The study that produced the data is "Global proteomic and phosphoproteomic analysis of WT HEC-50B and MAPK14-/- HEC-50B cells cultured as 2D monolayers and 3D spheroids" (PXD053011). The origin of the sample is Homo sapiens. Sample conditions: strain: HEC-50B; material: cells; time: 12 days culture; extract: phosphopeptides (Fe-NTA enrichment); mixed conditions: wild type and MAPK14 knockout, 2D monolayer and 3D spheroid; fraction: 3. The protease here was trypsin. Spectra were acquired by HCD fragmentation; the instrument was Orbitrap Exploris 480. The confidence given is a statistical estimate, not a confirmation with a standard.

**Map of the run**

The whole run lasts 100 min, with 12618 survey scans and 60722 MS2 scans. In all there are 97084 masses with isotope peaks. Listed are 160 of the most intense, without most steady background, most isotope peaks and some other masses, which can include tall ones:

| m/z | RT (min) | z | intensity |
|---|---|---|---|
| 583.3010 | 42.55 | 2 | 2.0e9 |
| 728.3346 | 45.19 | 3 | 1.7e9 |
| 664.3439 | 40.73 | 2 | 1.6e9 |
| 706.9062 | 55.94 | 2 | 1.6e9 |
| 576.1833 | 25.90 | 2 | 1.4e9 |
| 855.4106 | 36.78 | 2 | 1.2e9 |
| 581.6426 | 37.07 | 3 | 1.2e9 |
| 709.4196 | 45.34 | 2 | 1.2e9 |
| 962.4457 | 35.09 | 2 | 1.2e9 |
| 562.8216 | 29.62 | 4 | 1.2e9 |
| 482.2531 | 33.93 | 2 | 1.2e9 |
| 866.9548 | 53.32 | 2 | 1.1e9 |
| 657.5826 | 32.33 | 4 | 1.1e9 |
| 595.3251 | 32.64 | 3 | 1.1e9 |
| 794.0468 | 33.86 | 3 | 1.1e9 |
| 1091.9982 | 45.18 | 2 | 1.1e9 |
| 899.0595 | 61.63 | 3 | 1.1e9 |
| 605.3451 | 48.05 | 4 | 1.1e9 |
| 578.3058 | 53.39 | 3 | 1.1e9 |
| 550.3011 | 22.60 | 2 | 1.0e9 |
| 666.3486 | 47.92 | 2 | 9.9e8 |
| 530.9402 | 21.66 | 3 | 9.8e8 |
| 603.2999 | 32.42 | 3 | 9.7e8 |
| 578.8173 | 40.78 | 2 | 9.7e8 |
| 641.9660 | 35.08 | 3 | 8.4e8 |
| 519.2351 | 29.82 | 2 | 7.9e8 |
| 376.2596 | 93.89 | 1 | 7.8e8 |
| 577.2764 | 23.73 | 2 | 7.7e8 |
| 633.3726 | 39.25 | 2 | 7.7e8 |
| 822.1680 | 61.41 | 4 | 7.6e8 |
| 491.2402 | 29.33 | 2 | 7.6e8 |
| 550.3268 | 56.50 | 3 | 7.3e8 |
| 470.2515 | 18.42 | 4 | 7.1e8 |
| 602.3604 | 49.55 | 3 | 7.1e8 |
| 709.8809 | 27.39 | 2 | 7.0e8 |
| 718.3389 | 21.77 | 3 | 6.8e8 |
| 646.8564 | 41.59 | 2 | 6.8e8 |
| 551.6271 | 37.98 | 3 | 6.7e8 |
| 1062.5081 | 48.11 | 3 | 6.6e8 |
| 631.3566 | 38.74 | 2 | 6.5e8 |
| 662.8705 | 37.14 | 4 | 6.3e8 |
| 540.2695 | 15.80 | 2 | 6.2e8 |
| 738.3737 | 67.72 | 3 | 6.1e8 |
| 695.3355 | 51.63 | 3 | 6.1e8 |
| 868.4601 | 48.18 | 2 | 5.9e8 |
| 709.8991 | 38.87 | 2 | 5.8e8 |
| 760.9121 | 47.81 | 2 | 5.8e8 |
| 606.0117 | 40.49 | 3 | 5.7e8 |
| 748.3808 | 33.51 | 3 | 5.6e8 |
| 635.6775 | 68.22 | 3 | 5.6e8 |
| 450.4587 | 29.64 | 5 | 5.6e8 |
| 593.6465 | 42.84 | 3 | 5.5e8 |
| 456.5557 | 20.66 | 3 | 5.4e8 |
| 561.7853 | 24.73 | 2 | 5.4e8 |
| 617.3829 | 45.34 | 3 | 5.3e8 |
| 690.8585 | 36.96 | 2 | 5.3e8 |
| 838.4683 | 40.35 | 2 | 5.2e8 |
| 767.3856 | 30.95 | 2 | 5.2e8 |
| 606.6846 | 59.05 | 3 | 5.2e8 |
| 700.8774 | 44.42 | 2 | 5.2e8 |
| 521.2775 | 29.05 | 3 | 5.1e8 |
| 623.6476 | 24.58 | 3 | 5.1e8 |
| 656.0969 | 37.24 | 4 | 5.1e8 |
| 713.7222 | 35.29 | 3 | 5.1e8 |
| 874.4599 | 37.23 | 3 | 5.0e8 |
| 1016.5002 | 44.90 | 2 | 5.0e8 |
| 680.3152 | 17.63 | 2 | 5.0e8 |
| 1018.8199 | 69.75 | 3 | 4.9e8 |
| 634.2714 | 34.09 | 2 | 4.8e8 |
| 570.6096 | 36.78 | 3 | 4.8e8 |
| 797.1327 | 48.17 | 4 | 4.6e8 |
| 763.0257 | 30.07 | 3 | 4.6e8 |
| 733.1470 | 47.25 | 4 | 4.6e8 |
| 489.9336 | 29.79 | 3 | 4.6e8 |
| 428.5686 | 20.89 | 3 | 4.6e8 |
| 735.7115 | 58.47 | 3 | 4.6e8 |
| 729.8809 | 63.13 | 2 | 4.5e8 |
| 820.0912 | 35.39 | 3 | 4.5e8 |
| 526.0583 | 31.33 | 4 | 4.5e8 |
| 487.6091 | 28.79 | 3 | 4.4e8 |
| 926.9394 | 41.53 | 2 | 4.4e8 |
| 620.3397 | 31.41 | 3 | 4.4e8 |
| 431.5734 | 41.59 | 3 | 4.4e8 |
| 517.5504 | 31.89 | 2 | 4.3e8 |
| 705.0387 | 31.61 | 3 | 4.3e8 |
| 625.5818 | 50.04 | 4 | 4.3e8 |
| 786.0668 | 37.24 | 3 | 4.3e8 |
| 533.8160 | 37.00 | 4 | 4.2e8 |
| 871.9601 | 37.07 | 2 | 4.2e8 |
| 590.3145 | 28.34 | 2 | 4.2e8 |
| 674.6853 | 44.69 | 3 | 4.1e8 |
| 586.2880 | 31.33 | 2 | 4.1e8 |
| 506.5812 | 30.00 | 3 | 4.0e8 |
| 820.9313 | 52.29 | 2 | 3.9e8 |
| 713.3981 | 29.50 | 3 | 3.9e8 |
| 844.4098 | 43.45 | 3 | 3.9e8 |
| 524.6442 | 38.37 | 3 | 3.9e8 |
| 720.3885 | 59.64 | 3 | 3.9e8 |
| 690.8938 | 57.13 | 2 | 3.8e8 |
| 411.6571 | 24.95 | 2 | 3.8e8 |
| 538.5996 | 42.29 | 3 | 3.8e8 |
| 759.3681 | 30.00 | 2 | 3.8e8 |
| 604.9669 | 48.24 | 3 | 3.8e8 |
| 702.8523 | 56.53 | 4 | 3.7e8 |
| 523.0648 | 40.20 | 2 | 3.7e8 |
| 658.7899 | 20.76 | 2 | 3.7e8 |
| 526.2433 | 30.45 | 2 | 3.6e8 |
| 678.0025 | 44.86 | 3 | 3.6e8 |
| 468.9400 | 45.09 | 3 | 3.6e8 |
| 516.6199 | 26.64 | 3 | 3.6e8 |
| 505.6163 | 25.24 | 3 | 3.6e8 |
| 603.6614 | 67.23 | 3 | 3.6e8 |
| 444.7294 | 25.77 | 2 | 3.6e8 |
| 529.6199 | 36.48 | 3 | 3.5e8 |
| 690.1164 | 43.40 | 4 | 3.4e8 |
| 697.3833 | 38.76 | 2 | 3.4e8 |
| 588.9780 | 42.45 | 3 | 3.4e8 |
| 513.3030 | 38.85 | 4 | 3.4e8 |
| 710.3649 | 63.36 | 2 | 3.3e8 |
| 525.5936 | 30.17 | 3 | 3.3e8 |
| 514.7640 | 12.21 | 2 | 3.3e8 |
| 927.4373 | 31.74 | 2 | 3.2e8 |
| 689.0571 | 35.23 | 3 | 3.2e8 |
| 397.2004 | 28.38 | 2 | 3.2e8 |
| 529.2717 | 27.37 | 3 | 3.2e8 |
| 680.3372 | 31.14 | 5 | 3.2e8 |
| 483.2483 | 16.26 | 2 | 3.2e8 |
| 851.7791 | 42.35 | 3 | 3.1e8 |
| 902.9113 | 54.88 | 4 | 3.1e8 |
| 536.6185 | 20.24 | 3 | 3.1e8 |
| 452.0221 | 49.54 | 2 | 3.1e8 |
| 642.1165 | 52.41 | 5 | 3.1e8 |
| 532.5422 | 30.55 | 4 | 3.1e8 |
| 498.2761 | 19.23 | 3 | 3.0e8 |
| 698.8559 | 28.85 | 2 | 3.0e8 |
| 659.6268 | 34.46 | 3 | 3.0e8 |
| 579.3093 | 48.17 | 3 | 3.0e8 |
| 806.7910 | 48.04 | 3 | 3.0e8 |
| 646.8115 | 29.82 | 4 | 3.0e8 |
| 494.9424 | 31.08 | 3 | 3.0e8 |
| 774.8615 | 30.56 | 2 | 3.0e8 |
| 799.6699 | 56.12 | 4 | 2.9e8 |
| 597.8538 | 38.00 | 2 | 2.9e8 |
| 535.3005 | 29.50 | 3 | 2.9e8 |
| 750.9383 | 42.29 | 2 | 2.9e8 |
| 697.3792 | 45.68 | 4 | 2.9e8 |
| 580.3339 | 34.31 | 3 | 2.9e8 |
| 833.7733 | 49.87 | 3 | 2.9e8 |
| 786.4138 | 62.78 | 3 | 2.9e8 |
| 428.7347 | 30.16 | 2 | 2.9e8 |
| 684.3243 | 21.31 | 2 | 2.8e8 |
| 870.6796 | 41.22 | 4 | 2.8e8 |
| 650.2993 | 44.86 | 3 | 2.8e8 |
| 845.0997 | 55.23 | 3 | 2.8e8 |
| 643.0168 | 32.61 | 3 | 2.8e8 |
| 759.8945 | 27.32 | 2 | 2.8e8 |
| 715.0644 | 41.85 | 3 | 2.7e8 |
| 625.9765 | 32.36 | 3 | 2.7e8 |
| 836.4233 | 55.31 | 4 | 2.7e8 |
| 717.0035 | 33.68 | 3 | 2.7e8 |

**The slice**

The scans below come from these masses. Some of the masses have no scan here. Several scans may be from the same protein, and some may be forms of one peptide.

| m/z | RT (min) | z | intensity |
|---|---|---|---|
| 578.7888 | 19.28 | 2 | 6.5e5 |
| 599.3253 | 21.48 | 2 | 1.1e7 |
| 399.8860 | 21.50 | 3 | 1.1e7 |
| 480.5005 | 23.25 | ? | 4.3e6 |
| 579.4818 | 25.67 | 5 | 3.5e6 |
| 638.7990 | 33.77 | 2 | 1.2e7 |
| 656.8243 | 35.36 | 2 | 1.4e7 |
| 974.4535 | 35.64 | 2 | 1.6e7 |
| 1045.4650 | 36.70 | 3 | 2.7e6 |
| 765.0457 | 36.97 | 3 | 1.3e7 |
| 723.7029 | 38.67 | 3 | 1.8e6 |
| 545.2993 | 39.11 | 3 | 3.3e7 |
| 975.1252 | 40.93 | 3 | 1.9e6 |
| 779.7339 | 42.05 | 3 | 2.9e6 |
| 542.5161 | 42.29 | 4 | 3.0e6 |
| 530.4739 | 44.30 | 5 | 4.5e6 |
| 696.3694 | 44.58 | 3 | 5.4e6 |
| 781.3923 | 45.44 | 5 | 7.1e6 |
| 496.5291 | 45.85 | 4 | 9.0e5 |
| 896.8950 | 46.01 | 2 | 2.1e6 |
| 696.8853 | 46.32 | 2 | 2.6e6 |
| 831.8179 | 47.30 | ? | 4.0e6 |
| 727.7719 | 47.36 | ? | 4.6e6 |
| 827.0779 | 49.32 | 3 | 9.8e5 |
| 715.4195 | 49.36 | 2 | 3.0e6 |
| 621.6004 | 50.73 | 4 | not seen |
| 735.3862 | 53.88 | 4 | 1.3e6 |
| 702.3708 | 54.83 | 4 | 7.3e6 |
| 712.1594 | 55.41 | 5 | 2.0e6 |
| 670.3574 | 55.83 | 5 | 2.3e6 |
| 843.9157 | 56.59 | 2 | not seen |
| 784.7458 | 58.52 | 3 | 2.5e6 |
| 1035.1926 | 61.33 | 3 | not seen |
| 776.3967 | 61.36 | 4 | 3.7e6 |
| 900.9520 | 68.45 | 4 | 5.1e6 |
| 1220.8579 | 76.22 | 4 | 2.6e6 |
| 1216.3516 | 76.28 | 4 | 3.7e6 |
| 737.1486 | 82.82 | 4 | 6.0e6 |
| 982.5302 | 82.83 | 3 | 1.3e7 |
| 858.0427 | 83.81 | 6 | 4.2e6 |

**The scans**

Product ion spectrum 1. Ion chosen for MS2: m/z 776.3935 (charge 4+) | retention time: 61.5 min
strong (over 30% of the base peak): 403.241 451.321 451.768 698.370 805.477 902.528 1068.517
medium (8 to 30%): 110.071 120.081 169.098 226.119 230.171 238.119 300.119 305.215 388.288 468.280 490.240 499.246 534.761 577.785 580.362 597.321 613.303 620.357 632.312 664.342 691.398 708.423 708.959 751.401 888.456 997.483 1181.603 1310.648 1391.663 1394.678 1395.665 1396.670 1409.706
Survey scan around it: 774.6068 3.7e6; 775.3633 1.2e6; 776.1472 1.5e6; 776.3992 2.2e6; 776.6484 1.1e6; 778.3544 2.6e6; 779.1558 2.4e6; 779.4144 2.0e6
Assignments: y1 451.321, y2 580.362, y3 708.423, y4 805.477, y4(2+) 403.241, y5 902.528, y5(2+) 451.768, b1 468.280, b2 597.321, b3 698.370, b6 997.483, b7 1068.517, b8 1181.603, b9 1310.648, b10 1409.706, y3-NH3 691.398, internal-PA 169.098, internal-PQ 226.119, internal-PSD 300.119, tag ion 305.215
Suggested sequence: [TMTpro]-YETPSDAIEVISPASS[Phospho]PAPPQEK[TMTpro] isolated at M+1
Confidence: possible, 45%
Other candidates: [TMTpro]-YETPSDAIEVIS[Phospho]PASSPAPPQEK[TMTpro] isolated at M+1 - possible, 40%; [TMTpro]-YETPSDAIEVISPAS[Phospho]SPAPPQEK[TMTpro] isolated at M+1 - unlikely, 10%

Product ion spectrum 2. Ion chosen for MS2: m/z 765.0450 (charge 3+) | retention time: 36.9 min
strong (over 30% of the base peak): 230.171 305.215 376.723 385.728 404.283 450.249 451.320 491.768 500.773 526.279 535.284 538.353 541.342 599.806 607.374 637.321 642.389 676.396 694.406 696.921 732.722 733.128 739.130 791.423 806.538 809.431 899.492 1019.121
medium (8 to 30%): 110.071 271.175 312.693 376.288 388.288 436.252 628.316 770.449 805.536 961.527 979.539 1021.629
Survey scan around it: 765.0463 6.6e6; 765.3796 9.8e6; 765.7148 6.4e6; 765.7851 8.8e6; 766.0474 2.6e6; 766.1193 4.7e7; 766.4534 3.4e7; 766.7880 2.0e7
Assignments: y1 451.320, y2 538.353, b1 404.283, b2 541.342, b2(2+) 271.175, b3 642.389, b4 770.449, b4(2+) 385.728, b5 899.492, b5(2+) 450.249, b6(2+) 500.773, b9(2+) 637.321, y3-H3PO4 607.374, y4-H3PO4 694.406, y5-H3PO4 809.431, y7-H3PO4 979.539, b3-H2O(2+) 312.693, b4-H2O(2+) 376.723, b6-H2O(2+) 491.768, b7-H2O(2+) 535.284, b8-H2O(2+) 599.806, b9-H2O(2+) 628.316, a1 376.288, imm. H 110.071, tag ion 305.215
Suggested sequence: [TMTpro]-VHTQETSEGLDSS[Phospho]SK[TMTpro]
Confidence: probable, 85%
Other candidates: [TMTpro]-VHTQETSEGLDS[Phospho]SSK[TMTpro] - unlikely, 10%

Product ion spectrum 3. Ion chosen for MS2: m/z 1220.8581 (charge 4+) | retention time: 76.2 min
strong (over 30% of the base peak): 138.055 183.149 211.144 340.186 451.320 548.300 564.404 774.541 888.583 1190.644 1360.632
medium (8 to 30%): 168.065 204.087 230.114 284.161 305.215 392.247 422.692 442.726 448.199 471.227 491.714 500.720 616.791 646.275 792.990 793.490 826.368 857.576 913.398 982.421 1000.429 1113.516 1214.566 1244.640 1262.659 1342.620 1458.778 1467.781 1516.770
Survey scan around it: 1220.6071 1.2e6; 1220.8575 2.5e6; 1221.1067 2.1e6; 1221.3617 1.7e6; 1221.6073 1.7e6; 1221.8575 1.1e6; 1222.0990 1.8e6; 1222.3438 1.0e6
Assignments: y1 451.320, y2 564.404, y4 774.541, y5 888.583, y19(2+) 1190.644, y25(2+) 1516.770, b1 392.247, b3 646.275, b10 1360.632, y25-H3PO4(2+) 1467.781, b3-H3PO4 548.300, b5-H2O 826.368, b6-H2O 913.398, b7-H2O 1000.429, b8-H2O 1113.516, b9-H2O 1214.566, b10-H3PO4 1262.659, b10-H2O 1342.620, internal-PI-CO 183.149, internal-PI 211.144, internal-TQ 230.114, internal-PIE 340.186, tag ion 305.215
Suggested sequence: [TMTpro]-SSS[Phospho]PTSSLTQPIEM[Oxidation]PTLSSS[Phospho]PTEERPTVGPGQQDNPLLK[TMTpro] isolated at M+2
Confidence: unlikely, 10%
Other candidates: [TMTpro]-SSS[Phospho]PTS[Phospho]SLTQPIEM[Oxidation]PTLSSSPTEERPTVGPGQQDNPLLK[TMTpro] isolated at M+2 - unlikely, 10%; [TMTpro]-SSS[Phospho]PT[Phospho]SSLTQPIEM[Oxidation]PTLSSSPTEERPTVGPGQQDNPLLK[TMTpro] isolated at M+2 - unlikely, 5%; none of these - likely, 75%

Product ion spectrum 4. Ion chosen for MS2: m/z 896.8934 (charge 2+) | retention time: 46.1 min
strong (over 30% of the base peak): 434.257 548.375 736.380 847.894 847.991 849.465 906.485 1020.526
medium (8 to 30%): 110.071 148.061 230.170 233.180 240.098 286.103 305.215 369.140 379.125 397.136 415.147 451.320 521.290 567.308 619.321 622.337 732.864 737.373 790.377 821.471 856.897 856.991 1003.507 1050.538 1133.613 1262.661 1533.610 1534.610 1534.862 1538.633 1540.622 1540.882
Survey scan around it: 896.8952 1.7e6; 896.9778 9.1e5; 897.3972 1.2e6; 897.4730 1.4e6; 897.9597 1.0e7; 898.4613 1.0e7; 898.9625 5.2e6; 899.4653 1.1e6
Assignments: y1 148.061, b1 434.257, b2 521.290, b3 622.337, b4 736.380, b5 849.465, b6 906.485, b7 1020.526, b8 1133.613, b9 1262.661, b7-NH3 1003.507, a5 821.471, tag ion 305.215
Suggested sequence: [TMTpro]-ESTNLGNLEES[Phospho]SE
Confidence: possible, 50%
Other candidates: [TMTpro]-ESTNLGNLEESS[Phospho]E - possible, 45%

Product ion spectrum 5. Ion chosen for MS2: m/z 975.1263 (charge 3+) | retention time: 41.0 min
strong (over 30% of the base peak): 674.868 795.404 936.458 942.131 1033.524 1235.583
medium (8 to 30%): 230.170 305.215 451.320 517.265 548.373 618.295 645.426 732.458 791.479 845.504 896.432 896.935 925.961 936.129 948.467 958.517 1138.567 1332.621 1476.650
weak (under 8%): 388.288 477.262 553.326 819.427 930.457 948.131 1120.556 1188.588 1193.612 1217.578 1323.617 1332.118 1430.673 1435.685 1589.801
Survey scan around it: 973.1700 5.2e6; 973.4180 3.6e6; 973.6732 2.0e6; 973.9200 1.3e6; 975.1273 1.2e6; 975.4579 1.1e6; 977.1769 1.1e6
Assignments: y1 451.320, y4 791.479, y7(2+) 553.326, y10(2+) 674.868, b2 477.262, b5 819.427, b7 1033.524, b7(2+) 517.265, b8 1120.556, b9 1235.583, b9(2+) 618.295, y13-H3PO4 1589.801, y13-H3PO4(2+) 795.404, y15-H3PO4(2+) 896.432, b9-H2O 1217.578, b12-H3PO4 1476.650, precursor-H3PO4(3+) 942.131, tag ion 305.215, y15-H3PO4(2+) 13C 896.935
Suggested sequence: [TMTpro]-GDRGEVDSN[Deamidated]GS[Phospho]DGGEASRGPWK[TMTpro] isolated at M+1
Confidence: probable, 90%

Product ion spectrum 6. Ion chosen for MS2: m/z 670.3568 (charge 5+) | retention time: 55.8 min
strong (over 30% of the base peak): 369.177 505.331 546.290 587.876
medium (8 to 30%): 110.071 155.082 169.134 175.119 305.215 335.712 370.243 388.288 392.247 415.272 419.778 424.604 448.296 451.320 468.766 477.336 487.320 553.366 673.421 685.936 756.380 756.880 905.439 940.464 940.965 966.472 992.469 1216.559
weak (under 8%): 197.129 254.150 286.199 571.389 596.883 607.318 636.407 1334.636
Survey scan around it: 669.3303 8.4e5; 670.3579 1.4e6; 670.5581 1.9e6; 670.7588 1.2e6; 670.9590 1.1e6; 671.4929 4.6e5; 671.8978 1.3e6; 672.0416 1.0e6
Assignments: y1 175.119, y4 546.290, y7 905.439, y8 992.469, y10 1216.559, y13(2+) 756.380, y17(2+) 940.464, b1 392.247, b2 505.331, b4 673.421, b5(2+) 553.366, b2-H2O 487.320, b6-H3PO4(2+) 587.876, b7-H3PO4(2+) 636.407, b8-H3PO4(2+) 685.936, a2 477.336, internal-PG 155.082, internal-PV-CO 169.134, internal-PV 197.129, internal-VPG 254.150, internal-PGVD 369.177, internal-PVVSHS 607.318, imm. H 110.071, tag ion 305.215, y13(2+) 13C 756.880, y17(2+) 13C 940.965
Suggested sequence: [TMTpro]-SIPAK[TMTpro]S[Phospho]PVPGVDPVVSHSPFDPHHR
Confidence: confident, 99%

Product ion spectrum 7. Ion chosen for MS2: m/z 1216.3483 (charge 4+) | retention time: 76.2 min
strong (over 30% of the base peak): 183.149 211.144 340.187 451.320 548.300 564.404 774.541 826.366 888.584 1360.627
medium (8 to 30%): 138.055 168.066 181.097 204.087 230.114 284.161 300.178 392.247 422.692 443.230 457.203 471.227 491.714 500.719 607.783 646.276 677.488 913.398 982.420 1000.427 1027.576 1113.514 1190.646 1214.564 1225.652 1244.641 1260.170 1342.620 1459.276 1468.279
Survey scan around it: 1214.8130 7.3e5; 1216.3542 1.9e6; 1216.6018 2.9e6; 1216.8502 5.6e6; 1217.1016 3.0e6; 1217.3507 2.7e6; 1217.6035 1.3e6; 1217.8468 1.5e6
Assignments: y1 451.320, y2 564.404, y3 677.488, y4 774.541, y5 888.584, y19(2+) 1190.646, b1 392.247, b3 646.276, y20-NH3(2+) 1225.652, y25-NH3(2+) 1468.279, b3-H3PO4 548.300, b5-H3PO4 826.366, b6-H3PO4 913.398, b7-H3PO4 1000.427, b8-H3PO4 1113.514, b9-H3PO4 1214.564, b10-H3PO4 1342.620, internal-PI-CO 183.149, internal-PI 211.144, internal-TQ 230.114, internal-PIE 340.187, internal-MPTL 443.230, internal-PIEM 471.227
Suggested sequence: [TMTpro]-SSS[Phospho]PT[Phospho]SSLTQPIEMPTLSSSPTEERPTVGPGQQDNPLLK[TMTpro]
Confidence: unlikely, 30%
Other candidates: [TMTpro]-SSS[Phospho]PTS[Phospho]SLTQPIEMPTLSSSPTEERPTVGPGQQDNPLLK[TMTpro] - unlikely, 30%; [TMTpro]-SS[Phospho]SPT[Phospho]SSLTQPIEMPTLSSSPTEERPTVGPGQQDNPLLK[TMTpro] - unlikely, 10%; [TMTpro]-SS[Phospho]SPTS[Phospho]SLTQPIEMPTLSSSPTEERPTVGPGQQDNPLLK[TMTpro] - unlikely, 10%; none of these - unlikely, 20%

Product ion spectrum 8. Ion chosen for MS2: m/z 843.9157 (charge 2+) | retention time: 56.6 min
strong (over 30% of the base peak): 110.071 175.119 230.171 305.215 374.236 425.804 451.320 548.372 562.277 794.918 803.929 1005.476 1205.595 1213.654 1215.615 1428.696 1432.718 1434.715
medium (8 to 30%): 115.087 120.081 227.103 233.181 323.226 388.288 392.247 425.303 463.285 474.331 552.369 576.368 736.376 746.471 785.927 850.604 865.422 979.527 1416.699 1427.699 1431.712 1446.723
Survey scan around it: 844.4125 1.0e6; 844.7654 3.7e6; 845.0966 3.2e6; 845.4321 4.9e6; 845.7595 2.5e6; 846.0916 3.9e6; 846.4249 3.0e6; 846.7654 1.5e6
Assignments: y1 175.119, y4 562.277, y8 1005.476, y10 1215.615, precursor-H3PO4(2+) 794.918, tag ion 305.215
Suggested sequence: [TMTpro]-S[Phospho]PISQLDC[Carbamidomethyl]LNR
Confidence: probable, 90%

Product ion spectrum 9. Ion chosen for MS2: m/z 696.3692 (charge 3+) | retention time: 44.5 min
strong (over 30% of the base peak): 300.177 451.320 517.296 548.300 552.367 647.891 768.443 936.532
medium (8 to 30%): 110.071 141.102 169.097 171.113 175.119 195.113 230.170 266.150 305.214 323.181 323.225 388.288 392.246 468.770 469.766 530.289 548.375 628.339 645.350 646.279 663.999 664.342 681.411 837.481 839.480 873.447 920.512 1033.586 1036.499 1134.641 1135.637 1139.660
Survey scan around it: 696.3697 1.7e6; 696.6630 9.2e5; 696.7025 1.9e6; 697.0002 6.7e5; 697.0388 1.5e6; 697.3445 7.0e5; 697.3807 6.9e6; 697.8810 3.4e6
Assignments: y1 451.320, y2 552.367, y3 681.411, y4 768.443, y5 839.480, y6 936.532, y6(2+) 468.770, y7 1033.586, y7(2+) 517.296, y8 1134.641, b1 392.246, b3 646.279, b3-H3PO4 548.300, b4-H3PO4 645.350, b7-H2O 1036.499, internal-PA-CO 141.102, internal-PA 169.097, internal-PP 195.113, internal-PPA 266.150, tag ion 305.214, y8 13C 1135.637
Suggested sequence: [TMTpro]-SSS[Phospho]PPITPPASETK[TMTpro]
Confidence: likely, 70%
Other candidates: [TMTpro]-SS[Phospho]SPPITPPASETK[TMTpro] - unlikely, 25%

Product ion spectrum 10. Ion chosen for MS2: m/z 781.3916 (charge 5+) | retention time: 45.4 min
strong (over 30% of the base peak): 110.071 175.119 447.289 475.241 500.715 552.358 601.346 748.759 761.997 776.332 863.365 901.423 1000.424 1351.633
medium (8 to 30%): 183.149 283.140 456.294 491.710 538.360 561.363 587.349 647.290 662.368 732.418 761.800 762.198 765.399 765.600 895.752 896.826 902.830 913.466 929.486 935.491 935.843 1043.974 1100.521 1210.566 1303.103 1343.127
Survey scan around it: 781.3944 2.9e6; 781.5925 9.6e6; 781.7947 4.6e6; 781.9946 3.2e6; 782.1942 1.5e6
Assignments: y1 175.119, y3 475.241, y5 647.290, y6 776.332, y7 863.365, y8 1000.424, y8(2+) 500.715, y19(2+) 1043.974, y20(2+) 1100.521, y22(2+) 1210.566, y24(2+) 1303.103, y25(2+) 1351.633, y25(3+) 901.423, b5(2+) 601.346, b21(3+) 935.491, y8-H2O(2+) 491.710, y25-NH3(2+) 1343.127, b3-H3PO4(2+) 447.289, b5-H3PO4(2+) 552.358, precursor-H3PO4(5+) 761.800, internal-PGQ 283.140, imm. H 110.071, precursor-H3PO4(5+) 13C 761.997, precursor-H3PO4(5+) 13C2 762.198
Suggested sequence: [TMTpro]-SK[TMTpro]S[Phospho]PIPGQGYLGTERPSSVSSVHSEGDYHR
Confidence: likely, 70%
Other candidates: [TMTpro]-S[Phospho]K[TMTpro]SPIPGQGYLGTERPSSVSSVHSEGDYHR - unlikely, 20%

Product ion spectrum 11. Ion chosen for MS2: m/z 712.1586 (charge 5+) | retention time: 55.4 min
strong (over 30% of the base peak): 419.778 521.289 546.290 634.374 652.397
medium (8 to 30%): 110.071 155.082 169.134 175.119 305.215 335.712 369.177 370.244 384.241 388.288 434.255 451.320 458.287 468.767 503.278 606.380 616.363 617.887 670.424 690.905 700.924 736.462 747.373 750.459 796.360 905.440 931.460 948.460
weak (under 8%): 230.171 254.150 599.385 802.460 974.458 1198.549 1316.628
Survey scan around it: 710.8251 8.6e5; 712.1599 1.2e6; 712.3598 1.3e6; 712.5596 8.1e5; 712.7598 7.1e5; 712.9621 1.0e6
Relative to scan 6, the neutral mass is about 209.01 Da heavier. The peaks in common include scan 6's y1, y4 and y7.
Assignments: y1 175.119, y4 546.290, y7 905.440, y13(2+) 796.360, b1 434.255, b2 521.289, b3 634.374, b5 802.460, b6(2+) 617.887, y8-H3PO4 974.458, y10-H3PO4 1198.549, y13-H3PO4(2+) 747.373, y17-H3PO4(2+) 931.460, b2-H2O 503.278, b3-H2O 616.363, b7-H3PO4(2+) 652.397, b8-H3PO4(2+) 700.924, b9-H3PO4(2+) 750.459, a3 606.380, internal-PG 155.082, internal-VPG 254.150, internal-PGVD 369.177, imm. H 110.071, tag ion 305.215
Suggested sequence: [TMTpro]-ESIPAK[TMTpro]S[Phospho]PVPGVDPVVSHS[Phospho]PFDPHHR
Confidence: probable, 95%

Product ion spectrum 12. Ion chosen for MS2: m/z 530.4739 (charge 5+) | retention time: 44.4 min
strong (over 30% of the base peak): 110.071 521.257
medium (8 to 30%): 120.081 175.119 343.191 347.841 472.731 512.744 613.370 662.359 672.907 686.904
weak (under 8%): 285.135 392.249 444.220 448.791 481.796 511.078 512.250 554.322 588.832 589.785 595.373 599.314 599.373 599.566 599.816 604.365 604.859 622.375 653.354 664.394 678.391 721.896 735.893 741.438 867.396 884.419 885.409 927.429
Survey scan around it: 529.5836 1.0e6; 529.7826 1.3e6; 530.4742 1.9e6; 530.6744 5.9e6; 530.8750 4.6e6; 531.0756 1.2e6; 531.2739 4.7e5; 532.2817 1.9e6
Assignments: y1 175.119, y5(2+) 343.191, y7(2+) 444.220, y8(2+) 472.731, y9(2+) 521.257, y9(3+) 347.841, y10(2+) 589.785, b6(2+) 554.322, b8(2+) 662.359, b9(2+) 735.893, y4-NH3 512.250, y8-NH3 927.429, y9-NH3(2+) 512.744, b4-H3PO4(2+) 392.249, b5-H3PO4(2+) 448.791, b7-H2O(2+) 588.832, b8-H3PO4(2+) 613.370, b8-H2O(2+) 653.354, b9-H3PO4(2+) 686.904, internal-FH 285.135, imm. H 110.071, imm. F 120.081
Suggested sequence: [TMTpro]-RRPS[Phospho]LLSEFHPGSDRPQER
Confidence: confident, 99%

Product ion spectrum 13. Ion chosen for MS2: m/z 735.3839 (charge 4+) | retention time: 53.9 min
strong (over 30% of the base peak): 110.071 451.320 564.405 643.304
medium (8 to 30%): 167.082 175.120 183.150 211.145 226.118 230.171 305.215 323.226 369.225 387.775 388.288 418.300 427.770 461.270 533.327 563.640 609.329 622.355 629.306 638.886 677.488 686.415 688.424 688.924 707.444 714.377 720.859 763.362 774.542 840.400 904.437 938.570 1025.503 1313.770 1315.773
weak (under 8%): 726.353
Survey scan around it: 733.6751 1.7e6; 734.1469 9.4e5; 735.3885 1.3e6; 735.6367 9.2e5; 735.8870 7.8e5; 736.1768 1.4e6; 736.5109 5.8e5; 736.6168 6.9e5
Assignments: y1 451.320, y2 564.405, y3 677.488, y4 774.542, y4(2+) 387.775, b11(2+) 763.362, b13(2+) 840.400, b14(2+) 904.437, b2-H3PO4 461.270, b11-H3PO4(2+) 714.377, internal-PL-CO 183.150, internal-PL 211.145, tag ion 305.215
Suggested sequence: [TMTpro]-SS[Phospho]PTEERPTVGPGQQDNPLLK[TMTpro]
Confidence: likely, 70%
Other candidates: [TMTpro]-S[Phospho]SPTEERPTVGPGQQDNPLLK[TMTpro] - unlikely, 10%; none of these - unlikely, 20%

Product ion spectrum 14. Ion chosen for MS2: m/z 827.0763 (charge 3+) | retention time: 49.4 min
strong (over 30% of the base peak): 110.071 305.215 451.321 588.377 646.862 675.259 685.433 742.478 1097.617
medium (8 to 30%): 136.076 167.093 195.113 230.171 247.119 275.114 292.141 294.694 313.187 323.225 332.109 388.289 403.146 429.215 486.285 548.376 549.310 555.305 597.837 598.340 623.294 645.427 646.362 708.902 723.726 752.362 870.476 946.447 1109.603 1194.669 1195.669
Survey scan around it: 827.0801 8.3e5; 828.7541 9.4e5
Assignments: nothing assigned
Suggested sequence: unassigned

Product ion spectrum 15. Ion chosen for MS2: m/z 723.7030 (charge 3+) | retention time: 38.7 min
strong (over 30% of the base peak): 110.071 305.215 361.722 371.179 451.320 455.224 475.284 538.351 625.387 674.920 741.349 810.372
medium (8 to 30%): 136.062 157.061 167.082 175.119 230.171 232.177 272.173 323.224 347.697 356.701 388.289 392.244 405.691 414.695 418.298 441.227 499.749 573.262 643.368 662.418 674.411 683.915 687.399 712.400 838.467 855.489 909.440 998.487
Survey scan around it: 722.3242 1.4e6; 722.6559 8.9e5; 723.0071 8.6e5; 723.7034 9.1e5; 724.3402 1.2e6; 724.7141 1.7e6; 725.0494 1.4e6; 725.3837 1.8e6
Assignments: y1 451.320, y2 538.351, y3 625.387, y4(2+) 361.722, b2 573.262, b4 741.349, b7 998.487, b2-H3PO4 475.284, b4-H3PO4 643.368, b5-H2O 810.372, b6-H2O 909.440, tag ion 305.215
Suggested sequence: [TMTpro]-TS[Phospho]PASVASSSSTPSSK[TMTpro]
Confidence: likely, 80%
Other candidates: [TMTpro]-T[Phospho]SPASVASSSSTPSSK[TMTpro] - unlikely, 10%

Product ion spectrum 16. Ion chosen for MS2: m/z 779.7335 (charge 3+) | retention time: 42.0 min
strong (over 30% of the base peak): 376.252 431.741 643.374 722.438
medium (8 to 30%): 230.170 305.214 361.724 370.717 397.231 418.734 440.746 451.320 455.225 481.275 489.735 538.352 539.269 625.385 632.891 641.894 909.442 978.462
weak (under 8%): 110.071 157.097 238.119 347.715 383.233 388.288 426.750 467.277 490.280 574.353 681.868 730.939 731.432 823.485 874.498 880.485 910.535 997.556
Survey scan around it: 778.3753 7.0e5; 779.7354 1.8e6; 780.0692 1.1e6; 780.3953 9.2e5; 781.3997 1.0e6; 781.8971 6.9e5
Assignments: y1 451.320, y2 538.352, y3 625.385, y4 722.438, y4(2+) 361.724, y5 823.485, y7 997.556, b1 376.252, b3 574.353, b6 909.442, b4-H3PO4 643.374, b7-H2O 978.462, tag ion 305.214
Suggested sequence: [TMTpro]-APTS[Phospho]PASVASSSSTPSSK[TMTpro]
Confidence: confident, 98%

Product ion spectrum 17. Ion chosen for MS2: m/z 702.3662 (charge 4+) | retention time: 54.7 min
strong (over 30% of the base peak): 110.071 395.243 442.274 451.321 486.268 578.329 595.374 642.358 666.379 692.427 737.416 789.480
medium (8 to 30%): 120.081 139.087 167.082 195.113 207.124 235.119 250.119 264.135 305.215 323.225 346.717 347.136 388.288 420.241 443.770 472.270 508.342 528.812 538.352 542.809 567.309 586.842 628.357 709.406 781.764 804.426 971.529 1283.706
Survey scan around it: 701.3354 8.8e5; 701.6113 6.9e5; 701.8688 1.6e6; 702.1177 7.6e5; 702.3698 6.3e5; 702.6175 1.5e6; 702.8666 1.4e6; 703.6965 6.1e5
Assignments: y1 451.321, y2 538.352, y3 595.374, y4 692.427, y4(2+) 346.717, y5 789.480, y5(2+) 395.243, y6(2+) 443.770, b1 420.241, b2 567.309, b3 666.379, b4 737.416, b6 971.529, b6(2+) 486.268, b7(2+) 542.809, b8(2+) 578.329, b9 1283.706, b9(2+) 642.358, b13-H3PO4(2+) 804.426, internal-PP 195.113, internal-PH-CO 207.124, internal-PH 235.119, imm. H 110.071, imm. F 120.081, tag ion 305.215
Suggested sequence: [TMTpro]-DFVAPHLAQPTGS[Phospho]QSPPPGSK[TMTpro]
Confidence: possible, 40%
Other candidates: [TMTpro]-DFVAPHLAQPTGSQS[Phospho]PPPGSK[TMTpro] - unlikely, 35%; [TMTpro]-DFVAPHLAQPT[Phospho]GSQSPPPGSK[TMTpro] - unlikely, 25%

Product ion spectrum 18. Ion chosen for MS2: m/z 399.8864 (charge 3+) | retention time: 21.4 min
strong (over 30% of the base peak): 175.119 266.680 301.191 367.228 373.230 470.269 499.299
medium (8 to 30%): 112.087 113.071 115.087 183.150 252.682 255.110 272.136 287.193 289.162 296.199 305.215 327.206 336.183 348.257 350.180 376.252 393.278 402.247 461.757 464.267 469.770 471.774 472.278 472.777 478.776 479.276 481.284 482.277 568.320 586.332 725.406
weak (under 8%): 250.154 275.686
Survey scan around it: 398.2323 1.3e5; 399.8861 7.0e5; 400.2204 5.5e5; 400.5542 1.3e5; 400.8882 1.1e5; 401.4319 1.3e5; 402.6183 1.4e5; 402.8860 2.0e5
Assignments: y1 175.119, y2 289.162, y3 402.247, y4 499.299, y4(2+) 250.154, b1 376.252, b2(2+) 266.680, b3(2+) 350.180, y2-NH3 272.136, y4-NH3 482.277, y5-H3PO4 568.320, b3-H3PO4(2+) 301.191, a1 348.257, precursor-H3PO4(3+) 367.228, imm. R-NH3 112.087, tag ion 305.215
Suggested sequence: [TMTpro]-ARS[Phospho]PINR
Confidence: confident, 99%

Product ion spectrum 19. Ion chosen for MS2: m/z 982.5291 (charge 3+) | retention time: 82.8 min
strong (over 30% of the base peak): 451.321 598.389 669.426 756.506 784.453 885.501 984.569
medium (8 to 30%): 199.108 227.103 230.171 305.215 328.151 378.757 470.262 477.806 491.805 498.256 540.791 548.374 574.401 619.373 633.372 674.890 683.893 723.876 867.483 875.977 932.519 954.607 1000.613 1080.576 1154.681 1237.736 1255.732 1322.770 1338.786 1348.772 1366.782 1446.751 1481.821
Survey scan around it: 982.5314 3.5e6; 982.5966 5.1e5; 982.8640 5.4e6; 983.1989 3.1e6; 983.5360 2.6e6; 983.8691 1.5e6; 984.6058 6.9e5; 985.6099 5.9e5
Assignments: y1 451.321, y2 598.389, y3 669.426, y4 784.453, y5 885.501, y6 984.569, y8 1154.681, y9 1255.732, y11 1481.821, b2 574.401, b6 1080.576, b6(2+) 540.791, y5-H2O 867.483, b4-H3PO4 756.506, b4-H3PO4(2+) 378.757, b6-H3PO4(2+) 491.805, b8-H3PO4(2+) 633.372, b9-H3PO4 1366.782, b9-H2O 1446.751, b9-H3PO4(2+) 683.893, b9-H2O(2+) 723.876, b13-H3PO4(2+) 875.977, b14-H3PO4(2+) 932.519, internal-TP 199.108, internal-PE 227.103, internal-TPE 328.151, internal-PETGL 498.256, tag ion 305.215
Suggested sequence: [TMTpro]-IRLS[Phospho]PEPWTPETGLVTDAFK[TMTpro]
Confidence: confident, 99%

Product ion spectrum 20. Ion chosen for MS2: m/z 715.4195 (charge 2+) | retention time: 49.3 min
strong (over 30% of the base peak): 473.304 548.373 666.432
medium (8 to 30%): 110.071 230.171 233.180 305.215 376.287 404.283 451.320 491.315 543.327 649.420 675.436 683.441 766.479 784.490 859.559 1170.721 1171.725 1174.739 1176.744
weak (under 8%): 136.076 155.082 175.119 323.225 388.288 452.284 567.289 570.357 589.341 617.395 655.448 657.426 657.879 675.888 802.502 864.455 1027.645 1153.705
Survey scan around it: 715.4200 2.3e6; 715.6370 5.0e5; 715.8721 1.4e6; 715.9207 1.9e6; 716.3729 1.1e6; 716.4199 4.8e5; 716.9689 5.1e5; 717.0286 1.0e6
Assignments: y1 451.320, y2 548.373, y3 649.420, y5 859.559, b1 404.283, b2-H3PO4 473.304, b3-H3PO4 570.357, b4-H3PO4 683.441, b5-H3PO4 784.490, b5-H2O 864.455, a1 376.287, precursor-H3PO4(2+) 666.432, tag ion 305.215
Suggested sequence: [TMTpro]-VS[Phospho]PLTPK[TMTpro]
Confidence: confident, 99%

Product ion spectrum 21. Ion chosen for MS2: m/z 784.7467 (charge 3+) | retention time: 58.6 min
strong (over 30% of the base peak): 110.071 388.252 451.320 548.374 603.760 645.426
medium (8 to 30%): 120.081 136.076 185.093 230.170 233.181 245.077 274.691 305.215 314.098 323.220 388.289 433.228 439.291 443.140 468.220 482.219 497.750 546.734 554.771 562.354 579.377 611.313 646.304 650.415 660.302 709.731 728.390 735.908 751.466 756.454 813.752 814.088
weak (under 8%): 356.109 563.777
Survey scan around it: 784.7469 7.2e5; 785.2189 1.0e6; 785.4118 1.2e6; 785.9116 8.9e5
Assignments: y1 451.320, y2 548.374, y2(2+) 274.691, y3 645.426, y3(2+) 323.220, b5(2+) 482.219, b6(2+) 546.734, b7(2+) 603.760, b8(2+) 660.302, y4-NH3 756.454, b4-H3PO4 728.390, b5-H3PO4(2+) 433.228, b6-H3PO4(2+) 497.750, b7-H3PO4(2+) 554.771, b8-H3PO4(2+) 611.313, imm. H 110.071, imm. F 120.081, tag ion 305.215
Suggested sequence: [TMTpro]-T[Phospho]PENHENLFLQPPK[TMTpro]
Confidence: confident, 99%

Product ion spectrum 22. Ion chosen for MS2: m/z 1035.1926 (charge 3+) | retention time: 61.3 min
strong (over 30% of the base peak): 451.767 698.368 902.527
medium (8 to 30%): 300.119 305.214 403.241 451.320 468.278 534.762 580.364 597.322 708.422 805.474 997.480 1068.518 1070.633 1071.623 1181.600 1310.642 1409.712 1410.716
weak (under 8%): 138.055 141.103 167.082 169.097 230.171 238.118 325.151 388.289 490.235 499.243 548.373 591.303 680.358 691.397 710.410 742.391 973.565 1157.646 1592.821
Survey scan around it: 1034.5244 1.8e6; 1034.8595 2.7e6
Assignments: y1 451.320, y2 580.364, y3 708.422, y4 805.474, y4(2+) 403.241, y5 902.527, y5(2+) 451.767, y6 973.565, y8 1157.646, b1 468.278, b2 597.322, b3 698.368, b6 997.480, b7 1068.518, b8 1181.600, b9 1310.642, b10 1409.712, y3-NH3 691.397, b3-H2O 680.358, internal-PA-CO 141.103, internal-PA 169.097, internal-PSD 300.119, tag ion 305.214, b10 13C 1410.716
Suggested sequence: [TMTpro]-YETPSDAIEVIS[Phospho]PASSPAPPQEK[TMTpro] isolated at M+2
Confidence: likely, 75%
Other candidates: [TMTpro]-YETPSDAIEVISPAS[Phospho]SPAPPQEK[TMTpro] isolated at M+2 - unlikely, 15%; [TMTpro]-YETPSDAIEVISPASS[Phospho]PAPPQEK[TMTpro] isolated at M+2 - unlikely, 5%

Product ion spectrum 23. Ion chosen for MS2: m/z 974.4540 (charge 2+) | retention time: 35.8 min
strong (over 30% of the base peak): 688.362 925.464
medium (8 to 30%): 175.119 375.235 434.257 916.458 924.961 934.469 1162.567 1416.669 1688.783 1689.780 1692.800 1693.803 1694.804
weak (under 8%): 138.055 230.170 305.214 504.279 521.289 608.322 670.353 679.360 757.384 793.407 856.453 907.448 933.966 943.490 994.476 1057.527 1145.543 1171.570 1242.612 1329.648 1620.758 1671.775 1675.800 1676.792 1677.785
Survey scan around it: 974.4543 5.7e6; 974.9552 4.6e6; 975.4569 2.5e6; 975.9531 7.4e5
Assignments: y1 175.119, y3 375.235, y4 504.279, y6 688.362, b1 434.257, b2 521.289, b3 608.322, b4 679.360, b5 793.407, b6 907.448, b7 994.476, y6-H2O 670.353, y7-H3PO4 757.384, y8-H3PO4 856.453, y9-H3PO4 943.490, y10-H3PO4 1057.527, y11-H3PO4 1171.570, y12-H3PO4 1242.612, y13-H3PO4 1329.648, y14-H3PO4 1416.669, b9-H3PO4 1162.567, b14-H3PO4 1675.800, precursor-H3PO4(2+) 925.464, tag ion 305.214, b14-H3PO4 13C 1676.792, b14-H3PO4 13C2 1677.785
Suggested sequence: [TMTpro]-ESSANNSVS[Phospho]PSESLR
Confidence: confident, 98%

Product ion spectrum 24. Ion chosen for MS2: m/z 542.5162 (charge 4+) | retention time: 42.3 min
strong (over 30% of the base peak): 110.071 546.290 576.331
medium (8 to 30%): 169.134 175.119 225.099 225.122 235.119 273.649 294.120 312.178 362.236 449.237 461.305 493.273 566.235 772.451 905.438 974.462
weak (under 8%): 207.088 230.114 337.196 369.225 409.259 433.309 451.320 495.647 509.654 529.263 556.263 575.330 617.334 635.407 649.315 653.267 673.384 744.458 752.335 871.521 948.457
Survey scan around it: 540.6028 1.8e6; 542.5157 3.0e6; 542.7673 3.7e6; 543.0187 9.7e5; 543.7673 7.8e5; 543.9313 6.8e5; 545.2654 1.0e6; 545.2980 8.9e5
Relative to scan 6, the neutral mass is about 1180.71 Da lighter. Recurring here: that scan's y1, y4 and y7.
Assignments: y1 175.119, y2 312.178, y3 449.237, y3(2+) 225.122, y4 546.290, y4(2+) 273.649, y7 905.438, b1 362.236, b2 461.305, b3 576.331, b4 673.384, b5 772.451, b6 871.521, y4-NH3 529.263, y8-H3PO4 974.462, y9-H3PO4(2+) 556.263, y11-H3PO4(2+) 649.315, a2 433.309, a5 744.458, internal-SH-H2O 207.088, internal-SH 225.099, internal-PH 235.119, imm. H 110.071
Suggested sequence: [TMTpro]-GVDPVVSHS[Phospho]PFDPHHR
Confidence: confident, 99%

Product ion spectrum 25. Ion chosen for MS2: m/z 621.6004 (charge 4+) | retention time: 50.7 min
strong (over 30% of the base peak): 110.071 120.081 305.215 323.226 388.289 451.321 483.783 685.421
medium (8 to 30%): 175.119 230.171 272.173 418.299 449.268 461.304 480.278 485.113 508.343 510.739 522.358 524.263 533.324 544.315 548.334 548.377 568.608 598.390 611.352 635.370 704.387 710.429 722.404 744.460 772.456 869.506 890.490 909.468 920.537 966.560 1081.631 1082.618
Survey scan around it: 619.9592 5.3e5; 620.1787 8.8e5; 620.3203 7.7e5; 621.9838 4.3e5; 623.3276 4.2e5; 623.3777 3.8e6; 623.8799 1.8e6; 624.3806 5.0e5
Assignments: y1 451.321, y2 598.390, y3 685.421, y4 772.456, y5 869.506, y6 966.560, y6(2+) 483.783, b2 449.268, b3 548.334, b4 635.370, b5 722.404, b5-H2O 704.387, b7-H3PO4 890.490, b9-H3PO4(2+) 710.429, imm. F 120.081, tag ion 305.215
Suggested sequence: [TMTpro]-GSVSSVS[Phospho]PK[TMTpro]PPSSFK[TMTpro]
Confidence: confident, 98%

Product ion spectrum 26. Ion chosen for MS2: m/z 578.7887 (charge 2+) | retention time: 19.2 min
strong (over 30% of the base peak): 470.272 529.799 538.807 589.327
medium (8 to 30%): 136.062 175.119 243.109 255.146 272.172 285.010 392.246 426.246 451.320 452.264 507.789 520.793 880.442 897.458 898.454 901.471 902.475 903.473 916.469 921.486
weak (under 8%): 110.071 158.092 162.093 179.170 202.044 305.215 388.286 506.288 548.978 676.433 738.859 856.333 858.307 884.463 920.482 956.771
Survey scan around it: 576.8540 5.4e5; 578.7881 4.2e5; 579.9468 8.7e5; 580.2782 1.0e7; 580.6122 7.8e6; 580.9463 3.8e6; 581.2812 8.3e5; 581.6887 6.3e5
Assignments: y1 175.119, y2 272.172, y4 470.272, b1 392.246, b2 506.288, y1-NH3 158.092, y2-NH3 255.146, y4-H2O 452.264, b3-H3PO4 589.327, precursor-H3PO4(2+) 529.799, tag ion 305.215
Suggested sequence: [TMTpro]-SNT[Phospho]PTPR
Confidence: probable, 85%
Other candidates: none of these - unlikely, 15%

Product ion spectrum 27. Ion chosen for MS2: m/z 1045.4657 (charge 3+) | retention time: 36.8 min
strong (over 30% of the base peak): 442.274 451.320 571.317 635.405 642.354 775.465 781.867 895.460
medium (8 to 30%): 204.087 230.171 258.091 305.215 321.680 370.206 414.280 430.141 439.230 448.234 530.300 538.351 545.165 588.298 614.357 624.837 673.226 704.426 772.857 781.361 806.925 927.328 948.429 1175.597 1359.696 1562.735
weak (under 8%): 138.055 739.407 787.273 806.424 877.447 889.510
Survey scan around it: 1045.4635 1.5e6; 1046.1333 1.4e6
Assignments: y1 451.320, y2 538.351, y3 635.405, b1 442.274, b2 571.317, b3 642.354, b3(2+) 321.680, b4 739.407, b4(2+) 370.206, y4-H3PO4 704.426, y5-H3PO4 775.465, y6-H3PO4 889.510, y12-H3PO4(2+) 781.361, b6-H3PO4 895.460, b6-H3PO4(2+) 448.234, a1 414.280, a3 614.357, internal-PC[Carbamidomethyl] 258.091, internal-PC[Carbamidomethyl]GD 430.141, internal-PC[Carbamidomethyl]GDD 545.165, internal-PC[Carbamidomethyl]GDDQ 673.226, tag ion 305.215, y12-H3PO4(2+) 13C 781.867
Suggested sequence: [TMTpro]-HEAPSS[Phospho]PISGQPC[Carbamidomethyl]GDDQNAS[Phospho]PSK[TMTpro]
Confidence: probable, 85%
Other candidates: [TMTpro]-HEAPS[Phospho]SPISGQPC[Carbamidomethyl]GDDQNAS[Phospho]PSK[TMTpro] - unlikely, 15%

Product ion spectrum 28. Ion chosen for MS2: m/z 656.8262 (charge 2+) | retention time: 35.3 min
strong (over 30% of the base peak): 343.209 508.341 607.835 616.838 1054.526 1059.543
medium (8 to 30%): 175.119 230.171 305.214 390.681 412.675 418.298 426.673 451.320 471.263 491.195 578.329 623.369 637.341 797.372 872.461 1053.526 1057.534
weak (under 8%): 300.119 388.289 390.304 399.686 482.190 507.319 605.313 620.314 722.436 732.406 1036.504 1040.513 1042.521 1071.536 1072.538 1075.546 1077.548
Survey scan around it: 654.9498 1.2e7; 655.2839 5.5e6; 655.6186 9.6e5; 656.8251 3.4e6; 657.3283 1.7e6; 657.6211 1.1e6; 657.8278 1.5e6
Assignments: y1 451.320, y2 508.341, b3 300.119, precursor-H3PO4(2+) 607.835, tag ion 305.214
Suggested sequence: [Acetyl]-ADAAAS[Phospho]PVGK[TMTpro]
Confidence: unlikely, 30%
Other candidates: none of these - likely, 70%

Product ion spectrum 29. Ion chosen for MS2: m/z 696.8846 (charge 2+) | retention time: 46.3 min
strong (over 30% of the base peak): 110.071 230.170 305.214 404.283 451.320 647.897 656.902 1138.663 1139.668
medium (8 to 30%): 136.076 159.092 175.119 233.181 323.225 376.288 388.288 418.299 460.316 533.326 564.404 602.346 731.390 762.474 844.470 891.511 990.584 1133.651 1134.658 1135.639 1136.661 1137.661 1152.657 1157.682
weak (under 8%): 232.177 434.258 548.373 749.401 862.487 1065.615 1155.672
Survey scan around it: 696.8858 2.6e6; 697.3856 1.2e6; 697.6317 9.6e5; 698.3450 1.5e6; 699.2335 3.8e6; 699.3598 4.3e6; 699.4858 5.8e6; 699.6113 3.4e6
Assignments: nothing assigned
Suggested sequence: not identified

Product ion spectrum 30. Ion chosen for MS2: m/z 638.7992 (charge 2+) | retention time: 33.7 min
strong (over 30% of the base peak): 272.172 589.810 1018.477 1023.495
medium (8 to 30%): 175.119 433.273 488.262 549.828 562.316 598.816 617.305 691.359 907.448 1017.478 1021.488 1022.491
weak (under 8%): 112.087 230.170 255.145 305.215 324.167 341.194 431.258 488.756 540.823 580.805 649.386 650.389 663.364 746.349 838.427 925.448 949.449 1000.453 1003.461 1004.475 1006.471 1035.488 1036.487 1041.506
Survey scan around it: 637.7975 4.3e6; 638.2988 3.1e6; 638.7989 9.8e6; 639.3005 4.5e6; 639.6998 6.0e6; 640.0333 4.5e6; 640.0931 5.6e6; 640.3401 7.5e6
Assignments: y1 175.119, y2 272.172, b1 433.273, b2 562.316, b3 691.359, b4 838.427, y2-NH3 255.145, y3-H3PO4 341.194, y4-H3PO4 488.262, y5-H3PO4 617.305, y6-H3PO4 746.349, b5-H3PO4 907.448, a3 663.364, precursor-H3PO4(2+) 589.810, imm. R-NH3 112.087, tag ion 305.215
Suggested sequence: [TMTpro]-QEEFS[Phospho]PR
Confidence: confident, 99%

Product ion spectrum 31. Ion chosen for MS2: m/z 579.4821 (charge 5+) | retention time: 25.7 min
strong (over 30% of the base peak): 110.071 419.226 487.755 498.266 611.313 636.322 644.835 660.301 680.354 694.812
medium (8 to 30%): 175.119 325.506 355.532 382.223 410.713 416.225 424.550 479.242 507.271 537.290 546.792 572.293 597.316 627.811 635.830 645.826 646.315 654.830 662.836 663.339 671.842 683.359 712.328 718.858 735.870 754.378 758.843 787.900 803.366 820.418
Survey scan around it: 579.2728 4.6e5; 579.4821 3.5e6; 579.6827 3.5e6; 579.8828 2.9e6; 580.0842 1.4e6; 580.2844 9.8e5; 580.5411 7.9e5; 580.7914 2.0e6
Assignments: y1 175.119, y4 416.225, y7(2+) 419.226, y8(2+) 487.755, y8(3+) 325.506, y9(2+) 537.290, y11(2+) 644.835, y12(2+) 680.354, y14(2+) 787.900, b4(2+) 382.223, b8(2+) 660.301, b11(2+) 803.366, y6-NH3 683.359, y7-NH3 820.418, y7-NH3(2+) 410.713, y8-NH3(2+) 479.242, y10-NH3(2+) 572.293, y11-H2O(2+) 635.830, y11-NH3(2+) 636.322, y12-NH3(2+) 671.842, y13-NH3(2+) 735.870, b6-H3PO4(2+) 498.266, b7-H3PO4(2+) 546.792, b8-H3PO4(2+) 611.313, b9-H3PO4(2+) 654.830, b9-H2O(2+) 694.812, b10-H3PO4(2+) 718.858, b10-H2O(2+) 758.843, b11-H3PO4(2+) 754.378, imm. H 110.071
Suggested sequence: [TMTpro]-TSNRYS[Phospho]PESQAQSVHHQRPGSR
Confidence: probable, 85%
Other candidates: [TMTpro]-T[Phospho]SNRYSPESQAQSVHHQRPGSR - unlikely, 10%

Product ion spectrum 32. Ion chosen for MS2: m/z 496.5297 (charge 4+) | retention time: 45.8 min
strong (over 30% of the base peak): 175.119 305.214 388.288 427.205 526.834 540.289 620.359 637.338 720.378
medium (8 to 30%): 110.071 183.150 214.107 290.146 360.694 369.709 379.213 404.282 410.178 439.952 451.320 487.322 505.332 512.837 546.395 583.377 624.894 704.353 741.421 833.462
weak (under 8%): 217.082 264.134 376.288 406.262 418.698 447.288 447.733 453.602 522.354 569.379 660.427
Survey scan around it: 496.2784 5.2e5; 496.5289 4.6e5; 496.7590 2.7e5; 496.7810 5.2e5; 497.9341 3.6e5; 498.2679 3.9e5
Assignments: y1 175.119, y2 290.146, y3 427.205, y3(2+) 214.107, y4 540.289, y5 637.338, b1 404.282, b2 505.332, b3 620.359, b4(2+) 526.834, b5(2+) 583.377, y3-NH3 410.178, y6-H3PO4 720.378, y6-H3PO4(2+) 360.694, y7-H3PO4 833.462, y10-H3PO4(2+) 741.421, b2-H2O 487.322, b6-H3PO4(2+) 624.894, a1 376.288, internal-TD 217.082, internal-K[TMTpro]L 546.395, imm. H 110.071, tag ion 305.214
Suggested sequence: [TMTpro]-VTDK[TMTpro]LT[Phospho]PIHDR
Confidence: confident, 99%

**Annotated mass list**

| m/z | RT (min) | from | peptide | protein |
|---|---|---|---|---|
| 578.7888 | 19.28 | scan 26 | [TMTpro]-SNT[Phospho]PTPR | TLE3 (or a close relative) |
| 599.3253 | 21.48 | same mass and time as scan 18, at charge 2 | [TMTpro]-ARS[Phospho]PINR | DTL |
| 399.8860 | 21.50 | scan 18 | [TMTpro]-ARS[Phospho]PINR | DTL |
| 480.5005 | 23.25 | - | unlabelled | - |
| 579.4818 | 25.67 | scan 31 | [TMTpro]-TSNRYS[Phospho]PESQAQSVHHQRPGSR (site uncertain) | NCOR1 |
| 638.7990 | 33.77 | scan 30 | [TMTpro]-QEEFS[Phospho]PR | NCOR1 |
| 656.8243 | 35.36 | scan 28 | [Acetyl]-ADAAAS[Phospho]PVGK[TMTpro] (only a guess) | KDM3B, if the peptide is right |
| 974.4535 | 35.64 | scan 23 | [TMTpro]-ESSANNSVS[Phospho]PSESLR | TLE3 |
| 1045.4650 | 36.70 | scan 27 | [TMTpro]-HEAPSS[Phospho]PISGQPC[Carbamidomethyl]GDDQNAS[Phospho]PSK[TMTpro] (site uncertain) | NCOR1 |
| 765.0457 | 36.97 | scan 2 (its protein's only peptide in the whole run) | [TMTpro]-VHTQETSEGLDSS[Phospho]SK[TMTpro] (site uncertain) | GSTCD (rests on one peptide) |
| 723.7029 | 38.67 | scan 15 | [TMTpro]-TS[Phospho]PASVASSSSTPSSK[TMTpro] (site uncertain) | TLE3 |
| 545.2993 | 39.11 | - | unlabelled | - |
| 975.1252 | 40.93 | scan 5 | [TMTpro]-GDRGEVDSN[Deamidated]GS[Phospho]DGGEASRGPWK[TMTpro] isolated at M+1 | KDM3B |
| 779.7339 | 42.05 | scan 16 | [TMTpro]-APTS[Phospho]PASVASSSSTPSSK[TMTpro] | TLE3 |
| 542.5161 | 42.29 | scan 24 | [TMTpro]-GVDPVVSHS[Phospho]PFDPHHR | NCOR1 |
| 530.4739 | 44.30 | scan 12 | [TMTpro]-RRPS[Phospho]LLSEFHPGSDRPQER | NCOR1 |
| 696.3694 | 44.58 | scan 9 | [TMTpro]-SSS[Phospho]PPITPPASETK[TMTpro] (site uncertain) | DTL |
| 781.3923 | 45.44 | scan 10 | [TMTpro]-SK[TMTpro]S[Phospho]PIPGQGYLGTERPSSVSSVHSEGDYHR (site uncertain) | NCOR1 |
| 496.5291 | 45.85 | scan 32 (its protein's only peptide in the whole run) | [TMTpro]-VTDK[TMTpro]LT[Phospho]PIHDR | PSMB6 (rests on one peptide) |
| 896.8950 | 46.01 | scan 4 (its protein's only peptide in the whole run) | [TMTpro]-ESTNLGNLEES[Phospho]SE (site uncertain) | CHM (rests on one peptide) |
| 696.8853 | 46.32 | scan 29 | unlabelled | - |
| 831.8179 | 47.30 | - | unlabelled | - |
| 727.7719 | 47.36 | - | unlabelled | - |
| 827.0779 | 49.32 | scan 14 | unlabelled | - |
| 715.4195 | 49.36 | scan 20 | [TMTpro]-VS[Phospho]PLTPK[TMTpro] | KDM3B |
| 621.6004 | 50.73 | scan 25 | [TMTpro]-GSVSSVS[Phospho]PK[TMTpro]PPSSFK[TMTpro] | DTL |
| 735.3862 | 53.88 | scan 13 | [TMTpro]-SS[Phospho]PTEERPTVGPGQQDNPLLK[TMTpro] (site uncertain) | KDM3B |
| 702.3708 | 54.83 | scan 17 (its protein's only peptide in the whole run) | [TMTpro]-DFVAPHLAQPTGS[Phospho]QSPPPGSK[TMTpro] (site uncertain) | TBRG4 (rests on one peptide) |
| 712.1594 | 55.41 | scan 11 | [TMTpro]-ESIPAK[TMTpro]S[Phospho]PVPGVDPVVSHS[Phospho]PFDPHHR | NCOR1 |
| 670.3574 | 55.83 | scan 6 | [TMTpro]-SIPAK[TMTpro]S[Phospho]PVPGVDPVVSHSPFDPHHR | NCOR1 |
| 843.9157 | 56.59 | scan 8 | [TMTpro]-S[Phospho]PISQLDC[Carbamidomethyl]LNR | TLE3 |
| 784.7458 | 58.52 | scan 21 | [TMTpro]-T[Phospho]PENHENLFLQPPK[TMTpro] | KDM3B |
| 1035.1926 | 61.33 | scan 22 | [TMTpro]-YETPSDAIEVIS[Phospho]PASSPAPPQEK[TMTpro] isolated at M+2 (site uncertain) | NCOR1 |
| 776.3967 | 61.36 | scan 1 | [TMTpro]-YETPSDAIEVISPASS[Phospho]PAPPQEK[TMTpro] isolated at M+1 (site uncertain) | NCOR1 |
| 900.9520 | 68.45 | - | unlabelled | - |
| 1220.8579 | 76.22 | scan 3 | [TMTpro]-SSS[Phospho]PTSSLTQPIEM[Oxidation]PTLSSS[Phospho]PTEERPTVGPGQQDNPLLK[TMTpro] isolated at M+2 (only a guess) | KDM3B, if the peptide is right |
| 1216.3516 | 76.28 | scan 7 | [TMTpro]-SSS[Phospho]PT[Phospho]SSLTQPIEMPTLSSSPTEERPTVGPGQQDNPLLK[TMTpro] (only a guess) | KDM3B, if the peptide is right |
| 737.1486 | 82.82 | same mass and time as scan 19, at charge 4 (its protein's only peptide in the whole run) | [TMTpro]-IRLS[Phospho]PEPWTPETGLVTDAFK[TMTpro] | ACSL3 (rests on one peptide) |
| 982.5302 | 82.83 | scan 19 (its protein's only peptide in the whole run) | [TMTpro]-IRLS[Phospho]PEPWTPETGLVTDAFK[TMTpro] | ACSL3 (rests on one peptide) |
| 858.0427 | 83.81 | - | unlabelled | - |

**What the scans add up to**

- Scans 1, 6, 10, 11, 12, 22, 24, 27, 30 and 31: 9 peptides of Nuclear receptor corepressor 1 (NCOR1, O75376). These scans cover residues 67-85, 153-175, 1107-1113, 1527-1552, 1966-1988, 2097-2118 and 2335-2364 of its 2440 residues.
- Scans 5, 13, 20 and 21: 4 peptides of Lysine-specific demethylase 3B (KDM3B, Q7LBC6). These scans cover residues 304-325, 614-627, 743-763 and 1266-1272 of its 1761 residues. Scans 3, 7 and 28 may belong here too.
- Scans 8, 15, 16, 23 and 26: 5 peptides of Transducin-like enhancer protein 3 (TLE3, Q04726). These scans cover residues 195-209, 283-300, 317-323 and 521-531 of its 772 residues. 1 of the peptides could also come from a close relative.
- Scans 9, 18 and 25: 3 peptides of Denticleless protein homolog (DTL, Q9NZJ0). These scans cover residues 476-482, 484-498 and 510-523 of its 730 residues.